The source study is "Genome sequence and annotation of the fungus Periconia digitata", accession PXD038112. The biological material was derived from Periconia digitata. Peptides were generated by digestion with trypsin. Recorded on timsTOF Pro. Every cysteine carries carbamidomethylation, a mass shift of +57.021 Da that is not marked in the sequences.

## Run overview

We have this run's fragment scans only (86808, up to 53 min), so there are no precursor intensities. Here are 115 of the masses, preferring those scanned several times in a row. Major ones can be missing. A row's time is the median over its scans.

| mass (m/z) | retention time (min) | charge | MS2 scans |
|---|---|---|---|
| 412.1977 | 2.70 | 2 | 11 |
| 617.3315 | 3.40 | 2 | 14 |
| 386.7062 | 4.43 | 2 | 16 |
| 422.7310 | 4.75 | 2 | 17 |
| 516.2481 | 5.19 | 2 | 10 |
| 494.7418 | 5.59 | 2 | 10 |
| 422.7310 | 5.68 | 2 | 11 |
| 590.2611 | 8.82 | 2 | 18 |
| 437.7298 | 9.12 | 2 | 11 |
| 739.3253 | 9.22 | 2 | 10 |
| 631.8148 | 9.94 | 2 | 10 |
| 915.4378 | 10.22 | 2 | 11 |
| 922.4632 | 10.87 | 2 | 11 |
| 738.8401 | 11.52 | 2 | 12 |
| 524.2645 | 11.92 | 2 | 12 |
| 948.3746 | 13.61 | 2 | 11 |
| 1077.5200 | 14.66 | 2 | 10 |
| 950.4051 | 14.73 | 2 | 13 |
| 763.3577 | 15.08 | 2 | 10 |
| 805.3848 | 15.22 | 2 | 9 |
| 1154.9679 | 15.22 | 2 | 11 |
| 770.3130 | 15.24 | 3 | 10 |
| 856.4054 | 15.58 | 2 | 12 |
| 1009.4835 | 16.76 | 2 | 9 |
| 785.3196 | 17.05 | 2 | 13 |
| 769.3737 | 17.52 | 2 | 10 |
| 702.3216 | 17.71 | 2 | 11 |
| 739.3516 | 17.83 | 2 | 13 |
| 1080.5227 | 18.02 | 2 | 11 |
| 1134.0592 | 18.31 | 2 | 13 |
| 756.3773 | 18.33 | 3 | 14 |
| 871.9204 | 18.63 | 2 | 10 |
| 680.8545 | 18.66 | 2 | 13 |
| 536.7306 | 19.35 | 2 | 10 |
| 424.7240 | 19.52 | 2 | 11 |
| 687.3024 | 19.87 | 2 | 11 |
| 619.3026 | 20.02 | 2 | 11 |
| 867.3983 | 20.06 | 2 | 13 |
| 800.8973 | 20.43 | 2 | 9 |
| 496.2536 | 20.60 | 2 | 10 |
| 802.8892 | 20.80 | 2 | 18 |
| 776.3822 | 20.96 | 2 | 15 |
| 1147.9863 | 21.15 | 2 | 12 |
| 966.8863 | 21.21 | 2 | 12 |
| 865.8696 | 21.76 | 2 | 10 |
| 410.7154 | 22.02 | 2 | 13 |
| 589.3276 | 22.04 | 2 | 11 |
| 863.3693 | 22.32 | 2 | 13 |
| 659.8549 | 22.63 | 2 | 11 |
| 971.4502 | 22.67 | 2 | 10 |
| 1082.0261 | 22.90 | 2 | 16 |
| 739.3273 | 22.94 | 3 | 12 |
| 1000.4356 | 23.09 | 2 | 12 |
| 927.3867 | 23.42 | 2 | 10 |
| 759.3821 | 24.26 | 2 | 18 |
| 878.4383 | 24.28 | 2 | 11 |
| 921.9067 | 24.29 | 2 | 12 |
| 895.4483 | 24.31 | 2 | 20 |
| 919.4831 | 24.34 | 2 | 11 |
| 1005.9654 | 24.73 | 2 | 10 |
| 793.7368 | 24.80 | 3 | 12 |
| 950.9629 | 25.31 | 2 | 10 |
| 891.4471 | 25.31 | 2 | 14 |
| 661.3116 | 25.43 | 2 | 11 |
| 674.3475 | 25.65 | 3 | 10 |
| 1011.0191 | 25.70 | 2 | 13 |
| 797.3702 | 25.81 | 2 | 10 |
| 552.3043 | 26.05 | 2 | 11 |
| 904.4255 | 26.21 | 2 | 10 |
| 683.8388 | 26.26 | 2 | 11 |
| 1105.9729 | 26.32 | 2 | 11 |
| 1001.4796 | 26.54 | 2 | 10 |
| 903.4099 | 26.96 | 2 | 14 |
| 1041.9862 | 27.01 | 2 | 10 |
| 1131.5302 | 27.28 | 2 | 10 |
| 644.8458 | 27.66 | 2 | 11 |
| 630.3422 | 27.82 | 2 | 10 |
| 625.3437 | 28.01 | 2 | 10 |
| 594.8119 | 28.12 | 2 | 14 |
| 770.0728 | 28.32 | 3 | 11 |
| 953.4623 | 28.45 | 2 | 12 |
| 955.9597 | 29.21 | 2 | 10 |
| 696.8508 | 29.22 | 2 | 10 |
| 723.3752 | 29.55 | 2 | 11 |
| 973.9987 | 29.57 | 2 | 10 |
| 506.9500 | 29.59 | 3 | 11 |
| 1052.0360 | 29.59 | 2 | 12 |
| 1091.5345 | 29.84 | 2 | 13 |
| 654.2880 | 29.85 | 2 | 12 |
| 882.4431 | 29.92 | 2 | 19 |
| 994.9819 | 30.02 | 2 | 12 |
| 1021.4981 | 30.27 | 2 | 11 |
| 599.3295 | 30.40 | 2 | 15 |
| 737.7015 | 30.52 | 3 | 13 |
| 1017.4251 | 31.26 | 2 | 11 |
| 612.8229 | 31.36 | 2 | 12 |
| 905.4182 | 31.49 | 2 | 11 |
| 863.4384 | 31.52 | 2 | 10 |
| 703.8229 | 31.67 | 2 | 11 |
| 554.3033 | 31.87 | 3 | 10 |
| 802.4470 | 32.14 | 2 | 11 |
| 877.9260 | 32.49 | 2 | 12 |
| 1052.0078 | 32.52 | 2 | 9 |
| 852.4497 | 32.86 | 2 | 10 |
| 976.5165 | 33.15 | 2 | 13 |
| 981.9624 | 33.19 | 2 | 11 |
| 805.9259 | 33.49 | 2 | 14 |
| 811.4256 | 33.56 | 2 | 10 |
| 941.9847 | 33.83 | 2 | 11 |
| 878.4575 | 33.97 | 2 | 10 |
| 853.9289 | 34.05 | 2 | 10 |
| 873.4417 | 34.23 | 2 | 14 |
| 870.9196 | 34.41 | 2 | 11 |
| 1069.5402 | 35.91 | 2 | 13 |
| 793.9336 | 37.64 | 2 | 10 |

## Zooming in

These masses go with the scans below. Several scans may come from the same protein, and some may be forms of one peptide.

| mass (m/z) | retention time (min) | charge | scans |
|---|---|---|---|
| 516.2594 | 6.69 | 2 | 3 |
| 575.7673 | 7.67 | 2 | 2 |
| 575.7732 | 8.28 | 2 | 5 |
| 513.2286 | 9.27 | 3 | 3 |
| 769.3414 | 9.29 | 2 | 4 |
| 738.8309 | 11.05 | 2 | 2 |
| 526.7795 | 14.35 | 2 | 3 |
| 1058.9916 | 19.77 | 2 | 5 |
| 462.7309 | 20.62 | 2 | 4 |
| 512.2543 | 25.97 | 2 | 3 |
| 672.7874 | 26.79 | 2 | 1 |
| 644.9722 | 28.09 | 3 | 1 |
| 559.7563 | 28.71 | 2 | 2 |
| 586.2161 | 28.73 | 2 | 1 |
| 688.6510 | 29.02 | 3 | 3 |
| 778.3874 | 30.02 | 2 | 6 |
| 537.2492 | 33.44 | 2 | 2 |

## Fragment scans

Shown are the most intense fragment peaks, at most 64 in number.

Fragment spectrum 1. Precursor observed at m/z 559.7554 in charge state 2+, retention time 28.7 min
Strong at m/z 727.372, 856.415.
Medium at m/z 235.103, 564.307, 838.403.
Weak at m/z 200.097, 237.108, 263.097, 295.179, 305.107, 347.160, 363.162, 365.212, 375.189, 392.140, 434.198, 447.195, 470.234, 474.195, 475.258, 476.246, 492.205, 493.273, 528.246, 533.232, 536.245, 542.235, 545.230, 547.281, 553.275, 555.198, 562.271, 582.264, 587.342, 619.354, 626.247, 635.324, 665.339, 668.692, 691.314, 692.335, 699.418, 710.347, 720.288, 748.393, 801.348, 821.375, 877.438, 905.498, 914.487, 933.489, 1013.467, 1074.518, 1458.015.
Peptide matches:
* DFEYAQAFK [0.99]
Source protein: Catalase-peroxidase (katG, A0A9W4U6S2)
What each peak is: 365.212 y3 +AFK; 493.273 y4 +Q; 564.307 y5 +A; 727.372 y6 +Y; 856.415 y7 +E; 263.097 b2 +DF; 392.140 b3 +E; 555.198 b4 +Y; 626.247 b5 +A; 475.258 y4-H2O; 476.246 y4-NH3; 547.281 y5-NH3; 710.347 y6-NH3; 838.403 y7-H2O; 235.103 a2; 363.162 YAQ internal; 434.198 YAQA internal; 492.205 EYAQ internal

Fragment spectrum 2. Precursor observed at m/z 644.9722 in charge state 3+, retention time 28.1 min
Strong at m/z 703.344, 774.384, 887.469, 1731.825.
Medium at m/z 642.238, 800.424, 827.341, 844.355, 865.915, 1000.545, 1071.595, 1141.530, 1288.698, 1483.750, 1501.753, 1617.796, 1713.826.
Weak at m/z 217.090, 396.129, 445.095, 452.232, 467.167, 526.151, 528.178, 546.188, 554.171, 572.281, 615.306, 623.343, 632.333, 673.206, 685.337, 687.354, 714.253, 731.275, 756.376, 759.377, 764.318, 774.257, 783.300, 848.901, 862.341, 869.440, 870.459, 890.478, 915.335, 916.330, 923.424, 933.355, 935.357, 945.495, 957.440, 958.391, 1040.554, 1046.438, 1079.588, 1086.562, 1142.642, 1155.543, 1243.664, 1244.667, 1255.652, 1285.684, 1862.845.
Peptide matches:
* AMNDEETAALIAGGHTFGK [0.99]
Source protein: Catalase-peroxidase (katG, A0A9W4U6S2)
What each peak is: 703.344 y7; 774.384 y8 +A; 887.469 y9 +I; 1000.545 y10 +L; 1071.595 y11 +A; 1142.642 y12 +A; 1243.664 y13 +T; 1501.753 y15 +EE; 865.915 y17(2+) +ND; 933.355 b9; 1046.438 b10 +L; 572.281 y5-NH3; 685.337 y7-H2O; 756.376 y8-H2O; 869.440 y9-H2O; 870.459 y9-NH3; 1483.750 y15-H2O; 1713.826 y17-NH3; 673.206 b6-NH3; 774.257 b7-NH3; 915.335 b9-H2O; 916.330 b9-NH3; 1141.530 b11-H2O; 1244.667 y13 M+1

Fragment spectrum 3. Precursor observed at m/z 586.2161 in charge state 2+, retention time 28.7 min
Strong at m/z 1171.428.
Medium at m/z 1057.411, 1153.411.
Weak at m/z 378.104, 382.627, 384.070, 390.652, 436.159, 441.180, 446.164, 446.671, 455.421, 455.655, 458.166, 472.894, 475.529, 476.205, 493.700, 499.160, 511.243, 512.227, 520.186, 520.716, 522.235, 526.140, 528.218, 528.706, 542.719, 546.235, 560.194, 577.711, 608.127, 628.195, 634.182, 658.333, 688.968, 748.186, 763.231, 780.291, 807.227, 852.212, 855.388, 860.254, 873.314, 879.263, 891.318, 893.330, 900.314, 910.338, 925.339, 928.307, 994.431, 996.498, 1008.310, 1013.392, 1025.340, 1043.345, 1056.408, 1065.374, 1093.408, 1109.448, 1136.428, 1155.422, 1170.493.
Peptide matches: no reliable match

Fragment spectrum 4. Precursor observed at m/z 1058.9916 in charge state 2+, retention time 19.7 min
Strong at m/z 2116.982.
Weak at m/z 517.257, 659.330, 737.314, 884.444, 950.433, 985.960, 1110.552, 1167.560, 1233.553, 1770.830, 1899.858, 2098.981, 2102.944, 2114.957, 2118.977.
Peptide matches:
* THGAAPSDNVGPEPQAAGIEAQ [0.90]
Source protein: Catalase-peroxidase (katG, A0A9W4U6S2)
What each peak is: 517.257 y5; 659.330 y7 +AA; 884.444 y9 +PQ; 1110.552 y11 +PE; 1167.560 y12 +G; 737.314 b8; 950.433 b10 +NV; 1233.553 b13 +GPE; 1770.830 b19; 1899.858 b20 +E; 985.960 b21(2+) +A; 2116.982 precursor

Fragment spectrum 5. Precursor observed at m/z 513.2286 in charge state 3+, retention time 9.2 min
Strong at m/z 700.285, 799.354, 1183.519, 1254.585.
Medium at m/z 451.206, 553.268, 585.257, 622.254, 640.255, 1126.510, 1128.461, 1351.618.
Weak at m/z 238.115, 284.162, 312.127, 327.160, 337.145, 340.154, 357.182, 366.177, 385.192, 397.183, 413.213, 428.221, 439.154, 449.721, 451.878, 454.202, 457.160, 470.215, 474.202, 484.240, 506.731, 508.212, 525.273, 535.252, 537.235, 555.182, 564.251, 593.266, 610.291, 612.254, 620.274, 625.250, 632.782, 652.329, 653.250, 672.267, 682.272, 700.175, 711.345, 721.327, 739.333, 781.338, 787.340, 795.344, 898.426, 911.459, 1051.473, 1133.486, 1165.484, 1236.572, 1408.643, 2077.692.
Peptide matches:
* EGPAGGGGGVVDGDEHK [0.99]
Source protein: Catalase-peroxidase (katG, A0A9W4U6S2)
What each peak is: 413.213 y3 +EHK; 585.257 y5 +GD; 700.285 y6 +D; 799.354 y7 +V; 898.426 y8 +V; 449.721 y8(2+); 506.731 y10(2+) +GG; 535.252 y11(2+) +G; 1126.510 y12 +G; 1183.519 y13 +G; 1254.585 y14 +A; 1351.618 y15 +P; 1408.643 y16 +G; 470.215 y16(3+); 739.333 b10; 682.272 y6-H2O; 781.338 y7-H2O; 1051.473 y11-H2O; 1236.572 y14-H2O; 337.145 b4-H2O; 508.212 b7-H2O; 622.254 b9-H2O; 721.327 b10-H2O; 397.183 PAGGGG internal; 439.154 GDEH internal

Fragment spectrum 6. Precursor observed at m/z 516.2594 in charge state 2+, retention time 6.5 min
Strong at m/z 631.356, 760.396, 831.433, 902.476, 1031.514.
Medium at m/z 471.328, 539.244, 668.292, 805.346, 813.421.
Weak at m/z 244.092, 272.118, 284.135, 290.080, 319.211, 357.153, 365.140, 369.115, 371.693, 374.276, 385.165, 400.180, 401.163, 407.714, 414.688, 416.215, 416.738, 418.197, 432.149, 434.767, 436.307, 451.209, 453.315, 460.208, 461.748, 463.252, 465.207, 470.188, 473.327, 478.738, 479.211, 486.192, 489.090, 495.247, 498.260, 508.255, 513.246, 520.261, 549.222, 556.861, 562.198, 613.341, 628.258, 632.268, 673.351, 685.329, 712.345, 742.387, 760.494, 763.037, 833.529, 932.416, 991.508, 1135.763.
Peptide matches:
* [+42.0106]-SAAECPVKK [0.99]
Source protein: Catalase-peroxidase (katG, A0A9W4U6S2)
What each peak is: 374.276 y3 +VKK; 471.328 y4 +P; 631.356 y5 +C; 760.396 y6 +E; 831.433 y7 +A; 416.215 y7(2+); 902.476 y8 +A; 272.118 b3 +[+42.0106]-SAA; 401.163 b4 +E; 453.315 y4-H2O; 742.387 y6-H2O; 371.693 y6-H2O(2+); 813.421 y7-H2O; 407.714 y7-NH3(2+); 1031.514 precursor; 290.080 EC internal; 432.149 AAEC internal

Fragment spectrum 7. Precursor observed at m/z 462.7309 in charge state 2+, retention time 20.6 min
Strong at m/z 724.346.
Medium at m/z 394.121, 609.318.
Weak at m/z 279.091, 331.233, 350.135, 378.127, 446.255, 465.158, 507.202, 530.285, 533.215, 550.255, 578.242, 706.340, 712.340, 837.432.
Peptide matches:
* SLDYDALK [0.99]
Source protein: Catalase-peroxidase (katG, A0A9W4U6S2)
What each peak is: 331.233 y3 +ALK; 446.255 y4 +D; 609.318 y5 +Y; 724.346 y6 +D; 837.432 y7 +L; 706.340 y6-H2O; 350.135 YDA internal; 394.121 DYD internal; 465.158 DYDA internal; 507.202 LDYD internal

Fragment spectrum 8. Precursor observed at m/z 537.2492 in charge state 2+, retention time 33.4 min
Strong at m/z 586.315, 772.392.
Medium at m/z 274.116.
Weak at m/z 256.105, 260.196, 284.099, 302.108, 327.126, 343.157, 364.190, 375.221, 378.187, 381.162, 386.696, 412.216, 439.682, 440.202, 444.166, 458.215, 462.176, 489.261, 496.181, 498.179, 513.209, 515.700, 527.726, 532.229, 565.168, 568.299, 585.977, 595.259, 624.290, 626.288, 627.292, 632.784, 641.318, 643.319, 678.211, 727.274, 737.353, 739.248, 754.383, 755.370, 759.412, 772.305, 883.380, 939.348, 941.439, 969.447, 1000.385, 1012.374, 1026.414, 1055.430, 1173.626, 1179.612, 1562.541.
Peptide matches:
* DWWPNDLK [0.99]
Source protein: Catalase-peroxidase (katG, A0A9W4U6S2)
What each peak is: 260.196 y2 +LK; 375.221 y3 +D; 489.261 y4 +N; 586.315 y5 +P; 772.392 y6 +W; 386.696 y6(2+); 302.108 b2 +DW; 568.299 y5-H2O; 754.383 y6-H2O; 755.370 y6-NH3; 378.187 y6-NH3(2+); 941.439 y7-NH3; 284.099 b2-H2O; 274.116 a2; 327.126 PND internal; 343.157 NDL internal

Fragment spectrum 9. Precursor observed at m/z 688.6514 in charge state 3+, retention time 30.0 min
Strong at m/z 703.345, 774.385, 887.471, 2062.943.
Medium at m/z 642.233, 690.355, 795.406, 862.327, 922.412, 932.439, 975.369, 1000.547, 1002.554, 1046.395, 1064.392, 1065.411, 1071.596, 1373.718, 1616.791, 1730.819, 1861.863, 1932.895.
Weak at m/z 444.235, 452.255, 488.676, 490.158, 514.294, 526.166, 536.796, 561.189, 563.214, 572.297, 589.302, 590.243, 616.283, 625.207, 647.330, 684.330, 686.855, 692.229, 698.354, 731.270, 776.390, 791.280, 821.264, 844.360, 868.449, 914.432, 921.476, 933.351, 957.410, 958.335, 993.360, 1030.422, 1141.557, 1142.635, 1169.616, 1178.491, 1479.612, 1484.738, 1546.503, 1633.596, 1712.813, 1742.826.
Compared with scan 2, this peptide measures about 131.04 Da heavier. Shared peaks include that scan's y7, y8, y9, y10, y11 and y12. Shifted by that mass: that scan's b9 to 1064.392 (b10 here).
Peptide matches:
* MAMNDEETAALIAGGHTFGK [0.99]
Source protein: Catalase-peroxidase (katG, A0A9W4U6S2)
What each peak is: 452.255 y4; 589.302 y5 +H; 703.345 y7 +GG; 774.385 y8 +A; 887.471 y9 +I; 444.235 y9(2+); 1000.547 y10 +L; 1071.596 y11 +A; 1142.635 y12 +A; 686.855 y14(2+) +ET; 1616.791 y16 +DE; 1730.819 y17 +N; 1861.863 y18 +M; 1932.895 y19 +A; 692.229 b6; 821.264 b7 +E; 993.360 b9 +TA; 1064.392 b10 +A; 1484.738 y15-NH3; 1712.813 y17-H2O; 1046.395 b10-H2O; 922.412 b18-NH3(2+); 490.158 MNDE internal

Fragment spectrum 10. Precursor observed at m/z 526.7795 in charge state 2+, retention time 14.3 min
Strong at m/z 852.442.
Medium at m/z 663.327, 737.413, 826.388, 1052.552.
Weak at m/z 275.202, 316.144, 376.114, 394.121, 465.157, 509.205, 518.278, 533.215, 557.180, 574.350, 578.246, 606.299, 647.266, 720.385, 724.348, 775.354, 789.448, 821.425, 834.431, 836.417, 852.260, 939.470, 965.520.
Compared with scan 7, this peptide measures about 128.10 Da heavier. Shifted by that mass: scan 7's y4 to 574.350 (y5 here), y5 to 737.413 (y6 here), y6 to 852.442 (y7 here), y7 to 965.520 (y8 here).
Peptide matches:
* SLDYDALKK [0.95]
Source protein: Catalase-peroxidase (katG, A0A9W4U6S2)
What each peak is: 275.202 y2 +KK; 574.350 y5 +DAL; 737.413 y6 +Y; 852.442 y7 +D; 965.520 y8 +L; 316.144 b3 +SLD; 720.385 y6-NH3; 834.431 y7-H2O; 647.266 b6-H2O; 1052.552 precursor; 394.121 DYD internal; 465.157 DYDA internal

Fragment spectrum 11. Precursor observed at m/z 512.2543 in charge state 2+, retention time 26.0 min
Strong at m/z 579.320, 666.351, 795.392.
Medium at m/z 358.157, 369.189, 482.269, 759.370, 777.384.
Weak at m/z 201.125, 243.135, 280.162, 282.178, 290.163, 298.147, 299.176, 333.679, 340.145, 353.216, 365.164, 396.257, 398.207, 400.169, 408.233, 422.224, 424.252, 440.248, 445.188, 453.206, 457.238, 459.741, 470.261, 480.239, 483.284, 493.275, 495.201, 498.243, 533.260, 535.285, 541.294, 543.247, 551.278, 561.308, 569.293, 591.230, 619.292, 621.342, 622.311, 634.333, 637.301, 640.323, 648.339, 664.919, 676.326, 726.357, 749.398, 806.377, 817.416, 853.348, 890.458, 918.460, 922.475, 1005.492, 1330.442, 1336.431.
Peptide matches:
* DLESPLAAAH [0.99]
Source protein: Catalase-peroxidase (katG, A0A9W4U6S2)
What each peak is: 298.147 y3 +AAH; 369.189 y4 +A; 482.269 y5 +L; 579.320 y6 +P; 290.163 y6(2+); 666.351 y7 +S; 333.679 y7(2+); 795.392 y8 +E; 358.157 b3 +DLE; 445.188 b4 +S; 726.357 b7 +PLA; 648.339 y7-H2O; 777.384 y8-H2O; 890.458 y9-H2O; 340.145 b3-H2O; 282.178 PLA internal; 353.216 PLAA internal; 424.252 PLAAA internal

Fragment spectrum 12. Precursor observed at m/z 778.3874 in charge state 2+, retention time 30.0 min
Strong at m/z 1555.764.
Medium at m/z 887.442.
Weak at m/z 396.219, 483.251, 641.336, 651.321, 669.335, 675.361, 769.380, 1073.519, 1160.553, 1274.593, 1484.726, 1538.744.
Peptide matches:
* APLNSWPDNVSLDK [0.90]
Source protein: Catalase-peroxidase (katG, A0A9W4U6S2)
What each peak is: 675.361 y6; 887.442 y8 +PD; 1073.519 y9 +W; 1160.553 y10 +S; 1274.593 y11 +N; 1484.726 y13 +PL; 396.219 b4; 483.251 b5 +S; 669.335 b6 +W; 651.321 b6-H2O; 641.336 a6; 769.380 precursor-H2O(2+); 1555.764 precursor

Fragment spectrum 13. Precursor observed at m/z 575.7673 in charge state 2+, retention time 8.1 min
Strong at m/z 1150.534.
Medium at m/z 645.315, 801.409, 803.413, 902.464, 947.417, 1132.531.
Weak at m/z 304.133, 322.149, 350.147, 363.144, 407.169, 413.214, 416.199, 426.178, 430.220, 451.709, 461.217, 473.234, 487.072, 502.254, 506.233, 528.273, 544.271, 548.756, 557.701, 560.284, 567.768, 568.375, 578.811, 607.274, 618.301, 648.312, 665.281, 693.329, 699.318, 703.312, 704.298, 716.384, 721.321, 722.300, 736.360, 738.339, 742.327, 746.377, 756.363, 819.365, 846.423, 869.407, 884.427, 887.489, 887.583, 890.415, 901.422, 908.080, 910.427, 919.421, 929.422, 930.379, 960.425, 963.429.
Peptide matches:
* [-17.0265]-QHTGVTNPEGK [0.99]
Source protein: Catalase-peroxidase (katG, A0A9W4U6S2)
What each peak is: 544.271 y5; 645.315 y6 +T; 801.409 y8 +GV; 902.464 y9 +T; 350.147 b3 +[-17.0265]-QHT; 407.169 b4 +G; 506.233 b5 +V; 607.274 b6 +T; 721.321 b7 +N; 947.417 b9 +PE; 703.312 b7-H2O; 704.298 b7-NH3; 929.422 b9-H2O; 930.379 b9-NH3; 322.149 a3; 693.329 a7; 919.421 a9

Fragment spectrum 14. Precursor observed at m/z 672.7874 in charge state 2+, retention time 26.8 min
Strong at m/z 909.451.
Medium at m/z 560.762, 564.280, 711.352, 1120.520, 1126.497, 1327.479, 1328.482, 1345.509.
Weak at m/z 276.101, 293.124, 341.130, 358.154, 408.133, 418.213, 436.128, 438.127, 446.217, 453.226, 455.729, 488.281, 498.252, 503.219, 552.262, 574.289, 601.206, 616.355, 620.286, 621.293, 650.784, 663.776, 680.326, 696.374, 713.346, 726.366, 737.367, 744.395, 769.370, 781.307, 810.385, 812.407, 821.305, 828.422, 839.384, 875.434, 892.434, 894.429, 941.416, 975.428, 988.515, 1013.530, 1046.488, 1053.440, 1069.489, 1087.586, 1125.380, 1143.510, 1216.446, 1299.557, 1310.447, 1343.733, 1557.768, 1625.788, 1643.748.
Peptide matches:
* SMGCPTFGFAGGR [0.99]
Source protein: Catalase-peroxidase (katG, A0A9W4U6S2)
What each peak is: 564.280 y6; 711.352 y7 +F; 812.407 y8 +T; 909.451 y9 +P; 1069.489 y10 +C; 1126.497 y11 +G; 276.101 b3 +SMG; 436.128 b4 +C; 781.307 b7 +PTF; 892.434 y9-NH3; 446.217 y9-H2O(2+); 408.133 a4; 663.776 precursor-H2O(2+)

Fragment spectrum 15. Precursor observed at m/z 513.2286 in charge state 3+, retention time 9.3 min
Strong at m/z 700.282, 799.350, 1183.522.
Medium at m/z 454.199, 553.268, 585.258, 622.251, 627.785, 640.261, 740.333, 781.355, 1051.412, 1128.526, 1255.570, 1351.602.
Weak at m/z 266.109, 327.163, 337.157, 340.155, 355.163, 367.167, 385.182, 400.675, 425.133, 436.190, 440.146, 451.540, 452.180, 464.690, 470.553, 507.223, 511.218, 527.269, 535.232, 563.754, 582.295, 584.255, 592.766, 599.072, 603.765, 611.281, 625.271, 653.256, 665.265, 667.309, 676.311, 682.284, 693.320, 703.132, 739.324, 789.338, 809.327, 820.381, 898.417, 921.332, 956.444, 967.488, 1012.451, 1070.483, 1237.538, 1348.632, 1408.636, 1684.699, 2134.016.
Same precursor as scan 5 and at about the same time. Shared peaks include scan 5's b10, y5, y6, y7, y8, y13, y15 and y16.
Peptide matches:
* EGPAGGGGGVVDGDEHK [0.99]
Source protein: Catalase-peroxidase (katG, A0A9W4U6S2)
What each peak is: 585.258 y5; 700.282 y6 +D; 799.350 y7 +V; 898.417 y8 +V; 1012.451 y10 +GG; 563.754 y12(2+) +GG; 1183.522 y13 +G; 627.785 y14(2+) +A; 1351.602 y15 +P; 676.311 y15(2+); 1408.636 y16 +G; 355.163 b4; 640.261 b9; 739.324 b10 +V; 511.218 y4-NH3; 682.284 y6-H2O; 1237.538 y14-NH3; 667.309 y15-H2O(2+); 266.109 b3-H2O; 622.251 b9-H2O; 820.381 b11-H2O; 327.163 a4; 507.223 precursor-H2O(3+)

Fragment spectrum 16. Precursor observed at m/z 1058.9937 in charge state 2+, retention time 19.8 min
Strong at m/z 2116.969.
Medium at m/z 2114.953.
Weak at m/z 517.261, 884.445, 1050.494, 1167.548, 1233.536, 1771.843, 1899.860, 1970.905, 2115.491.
Same precursor as scan 4 and at about the same time. Recurring here: scan 4's b13, b20, y5, y9 and y12.
Peptide matches:
* THGAAPSDNVGPEPQAAGIEAQ [0.60]
Source protein: Catalase-peroxidase (katG, A0A9W4U6S2), if the peptide is right
What each peak is: 517.261 y5; 884.445 y9; 1167.548 y12 +GPE; 1233.536 b13; 1899.860 b20; 1970.905 b21 +A; 1050.494 precursor-NH3(2+); 2116.969 precursor

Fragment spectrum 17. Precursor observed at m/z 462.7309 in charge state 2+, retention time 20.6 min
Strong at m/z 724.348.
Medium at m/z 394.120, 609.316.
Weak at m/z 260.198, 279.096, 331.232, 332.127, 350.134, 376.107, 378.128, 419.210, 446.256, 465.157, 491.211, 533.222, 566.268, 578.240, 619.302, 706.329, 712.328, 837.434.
The same precursor as scan 7 and at about the same time. Shared peaks include scan 7's y3, y4, y5, y6 and y7.
Peptide matches:
* SLDYDALK [0.99]
Source protein: Catalase-peroxidase (katG, A0A9W4U6S2)
What each peak is: 260.198 y2 +LK; 331.232 y3 +A; 446.256 y4 +D; 609.316 y5 +Y; 724.348 y6 +D; 837.434 y7 +L; 706.329 y6-H2O; 279.096 DY internal; 350.134 YDA internal; 394.120 DYD internal; 465.157 DYDA internal

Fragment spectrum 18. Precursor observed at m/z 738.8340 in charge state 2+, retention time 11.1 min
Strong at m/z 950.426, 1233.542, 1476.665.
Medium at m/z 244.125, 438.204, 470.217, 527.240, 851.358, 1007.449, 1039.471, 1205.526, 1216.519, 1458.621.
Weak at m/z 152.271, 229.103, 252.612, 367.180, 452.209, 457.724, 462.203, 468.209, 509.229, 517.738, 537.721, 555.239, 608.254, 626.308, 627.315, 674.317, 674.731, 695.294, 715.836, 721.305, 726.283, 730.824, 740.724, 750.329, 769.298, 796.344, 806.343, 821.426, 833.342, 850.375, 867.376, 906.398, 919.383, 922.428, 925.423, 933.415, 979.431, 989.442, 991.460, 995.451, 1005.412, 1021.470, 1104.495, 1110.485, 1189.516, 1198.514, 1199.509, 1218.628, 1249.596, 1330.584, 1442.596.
Compared with scan 4, this peptide measures about 640.32 Da lighter. Shared peaks include scan 4's b10 and b13. Moved by the same mass: that scan's y9 to 244.125 (y2 here), y12 to 527.240 (y5 here).
Peptide matches:
* THGAAPSDNVGPEPQ [0.99]
Source protein: Catalase-peroxidase (katG, A0A9W4U6S2)
What each peak is: 244.125 y2 +PQ; 470.217 y4 +PE; 527.240 y5 +G; 626.308 y6 +V; 1039.471 y10; 1110.485 y11 +A; 438.204 b5; 851.358 b9; 950.426 b10 +V; 1007.449 b11 +G; 1104.495 b12 +P; 1233.542 b13 +E; 1330.584 b14 +P; 452.209 y4-H2O; 509.229 y5-H2O; 1021.470 y10-H2O; 833.342 b9-H2O; 933.415 b10-NH3; 989.442 b11-H2O; 1216.519 b13-NH3; 922.428 a10; 1476.665 precursor

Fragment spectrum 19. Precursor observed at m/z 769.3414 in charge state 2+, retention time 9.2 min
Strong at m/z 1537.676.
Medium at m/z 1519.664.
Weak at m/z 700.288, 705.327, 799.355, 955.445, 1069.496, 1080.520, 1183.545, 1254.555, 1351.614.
The same neutral mass as scan 5, in a different charge state and at about the same time. The peaks in common include that scan's y6, y7, y13 and y15.
Peptide matches:
* EGPAGGGGGVVDGDEHK [0.90]
Source protein: Catalase-peroxidase (katG, A0A9W4U6S2)
What each peak is: 700.288 y6; 799.355 y7 +V; 955.445 y9 +GV; 1069.496 y11 +GG; 1183.545 y13 +GG; 1254.555 y14 +A; 1351.614 y15 +P; 1537.676 precursor

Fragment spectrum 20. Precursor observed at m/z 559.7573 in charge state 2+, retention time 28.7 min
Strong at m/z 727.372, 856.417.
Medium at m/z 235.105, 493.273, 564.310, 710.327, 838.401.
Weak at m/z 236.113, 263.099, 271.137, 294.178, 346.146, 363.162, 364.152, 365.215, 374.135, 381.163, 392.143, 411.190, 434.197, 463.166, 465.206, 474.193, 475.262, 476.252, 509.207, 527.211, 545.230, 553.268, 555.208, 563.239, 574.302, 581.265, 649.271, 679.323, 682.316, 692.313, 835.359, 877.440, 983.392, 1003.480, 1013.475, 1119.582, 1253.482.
The same precursor as scan 1 and at about the same time. Shared peaks include scan 1's b2, b3, b4, y3, y4, y5, y6 and y7.
Peptide matches:
* DFEYAQAFK [0.99]
Source protein: Catalase-peroxidase (katG, A0A9W4U6S2)
What each peak is: 294.178 y2 +FK; 365.215 y3 +A; 493.273 y4 +Q; 564.310 y5 +A; 727.372 y6 +Y; 856.417 y7 +E; 1003.480 y8 +F; 263.099 b2 +DF; 392.143 b3 +E; 555.208 b4 +Y; 475.262 y4-H2O; 476.252 y4-NH3; 838.401 y7-H2O; 374.135 b3-H2O; 235.105 a2; 364.152 a3; 527.211 a4; 271.137 AQA internal; 363.162 YAQ internal; 434.197 YAQA internal

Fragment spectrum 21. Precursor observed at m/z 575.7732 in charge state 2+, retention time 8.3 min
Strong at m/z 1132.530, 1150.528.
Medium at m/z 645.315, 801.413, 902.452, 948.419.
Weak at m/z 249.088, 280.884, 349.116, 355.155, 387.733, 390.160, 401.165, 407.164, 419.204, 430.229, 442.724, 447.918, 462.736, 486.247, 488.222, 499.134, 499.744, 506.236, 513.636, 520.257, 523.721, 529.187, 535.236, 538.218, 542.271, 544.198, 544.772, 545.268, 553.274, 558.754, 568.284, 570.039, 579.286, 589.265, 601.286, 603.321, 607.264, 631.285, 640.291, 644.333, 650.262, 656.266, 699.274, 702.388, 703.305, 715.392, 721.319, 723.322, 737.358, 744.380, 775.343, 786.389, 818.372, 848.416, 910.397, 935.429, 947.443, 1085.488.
Same precursor as scan 13 and at about the same time. The peaks in common include that scan's b4, b5, b7, y6, y8 and y9.
Peptide matches:
* [-17.0265]-QHTGVTNPEGK [0.99]
Source protein: Catalase-peroxidase (katG, A0A9W4U6S2)
What each peak is: 430.229 y4; 645.315 y6 +TN; 744.380 y7 +V; 801.413 y8 +G; 902.452 y9 +T; 520.257 y10(2+) +H; 407.164 b4; 506.236 b5 +V; 721.319 b7 +TN; 818.372 b8 +P; 442.724 y9-H2O(2+); 488.222 b5-H2O; 589.265 b6-H2O; 703.305 b7-H2O

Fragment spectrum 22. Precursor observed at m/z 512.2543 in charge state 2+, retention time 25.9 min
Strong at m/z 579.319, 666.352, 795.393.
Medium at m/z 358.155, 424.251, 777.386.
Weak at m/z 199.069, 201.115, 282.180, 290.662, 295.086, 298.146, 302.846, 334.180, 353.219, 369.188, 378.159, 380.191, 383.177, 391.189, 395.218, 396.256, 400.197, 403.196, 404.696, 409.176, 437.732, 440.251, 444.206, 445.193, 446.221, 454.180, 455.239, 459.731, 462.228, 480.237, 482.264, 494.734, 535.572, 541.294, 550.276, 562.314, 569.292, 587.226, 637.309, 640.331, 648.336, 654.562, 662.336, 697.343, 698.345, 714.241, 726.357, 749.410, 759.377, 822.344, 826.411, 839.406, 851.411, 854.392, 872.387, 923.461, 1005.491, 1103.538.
The same precursor as scan 11 and at about the same time. The peaks in common include scan 11's b4, b7, y3, y4, y5, y6, y7 and y8.
Peptide matches:
* DLESPLAAAH [0.99]
Source protein: Catalase-peroxidase (katG, A0A9W4U6S2)
What each peak is: 298.146 y3 +AAH; 369.188 y4 +A; 482.264 y5 +L; 579.319 y6 +P; 666.352 y7 +S; 795.393 y8 +E; 358.155 b3 +DLE; 445.193 b4 +S; 726.357 b7 +PLA; 648.336 y7-H2O; 777.386 y8-H2O; 637.309 b6-H2O; 282.180 PLA internal; 424.251 PLAAA internal

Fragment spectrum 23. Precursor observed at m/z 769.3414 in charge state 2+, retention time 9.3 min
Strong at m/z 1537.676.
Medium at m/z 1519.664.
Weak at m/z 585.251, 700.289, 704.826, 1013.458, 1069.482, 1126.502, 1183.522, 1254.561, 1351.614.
Same precursor as scan 19 and at about the same time. The peaks in common include scan 19's y6, y11, y13, y14 and y15.
Peptide matches:
* EGPAGGGGGVVDGDEHK [0.90]
Source protein: Catalase-peroxidase (katG, A0A9W4U6S2)
What each peak is: 700.289 y6; 1069.482 y11; 1126.502 y12 +G; 1183.522 y13 +G; 1254.561 y14 +A; 1351.614 y15 +P; 704.826 y16(2+) +G; 1537.676 precursor

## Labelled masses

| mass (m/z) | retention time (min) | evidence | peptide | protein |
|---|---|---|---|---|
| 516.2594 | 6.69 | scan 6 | [+42.0106]-SAAECPVKK | katG |
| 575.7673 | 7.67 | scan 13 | [-17.0265]-QHTGVTNPEGK | katG |
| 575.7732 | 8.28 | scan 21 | [-17.0265]-QHTGVTNPEGK | katG |
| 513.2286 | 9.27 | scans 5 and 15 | EGPAGGGGGVVDGDEHK | katG |
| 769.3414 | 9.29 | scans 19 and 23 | EGPAGGGGGVVDGDEHK | katG |
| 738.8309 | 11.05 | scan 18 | THGAAPSDNVGPEPQ | katG |
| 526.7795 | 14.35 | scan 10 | SLDYDALKK | katG |
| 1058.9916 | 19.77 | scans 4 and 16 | THGAAPSDNVGPEPQAAGIEAQ | katG |
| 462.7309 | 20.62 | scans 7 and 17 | SLDYDALK | katG |
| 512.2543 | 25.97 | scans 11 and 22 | DLESPLAAAH | katG |
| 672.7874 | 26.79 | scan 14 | SMGCPTFGFAGGR | katG |
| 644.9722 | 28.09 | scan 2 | AMNDEETAALIAGGHTFGK | katG |
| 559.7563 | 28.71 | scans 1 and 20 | DFEYAQAFK | katG |
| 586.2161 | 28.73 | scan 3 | no label | - |
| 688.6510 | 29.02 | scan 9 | MAMNDEETAALIAGGHTFGK | katG |
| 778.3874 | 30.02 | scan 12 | APLNSWPDNVSLDK | katG |
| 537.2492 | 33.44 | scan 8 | DWWPNDLK | katG |

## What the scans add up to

- Scans 1, 2, 4, 5, 6, 7, 8, 9, 10, 11, 12, 13, 14, 15, 17, 18, 19, 20, 21, 22 and 23: 14 peptides of Catalase-peroxidase (katG, A0A9W4U6S2). These scans cover residues 2-10, 22-29, 35-63, 115-128, 160-172, 202-218, 228-237 and 268-309 of its 757 residues. Scan 16 may belong here too.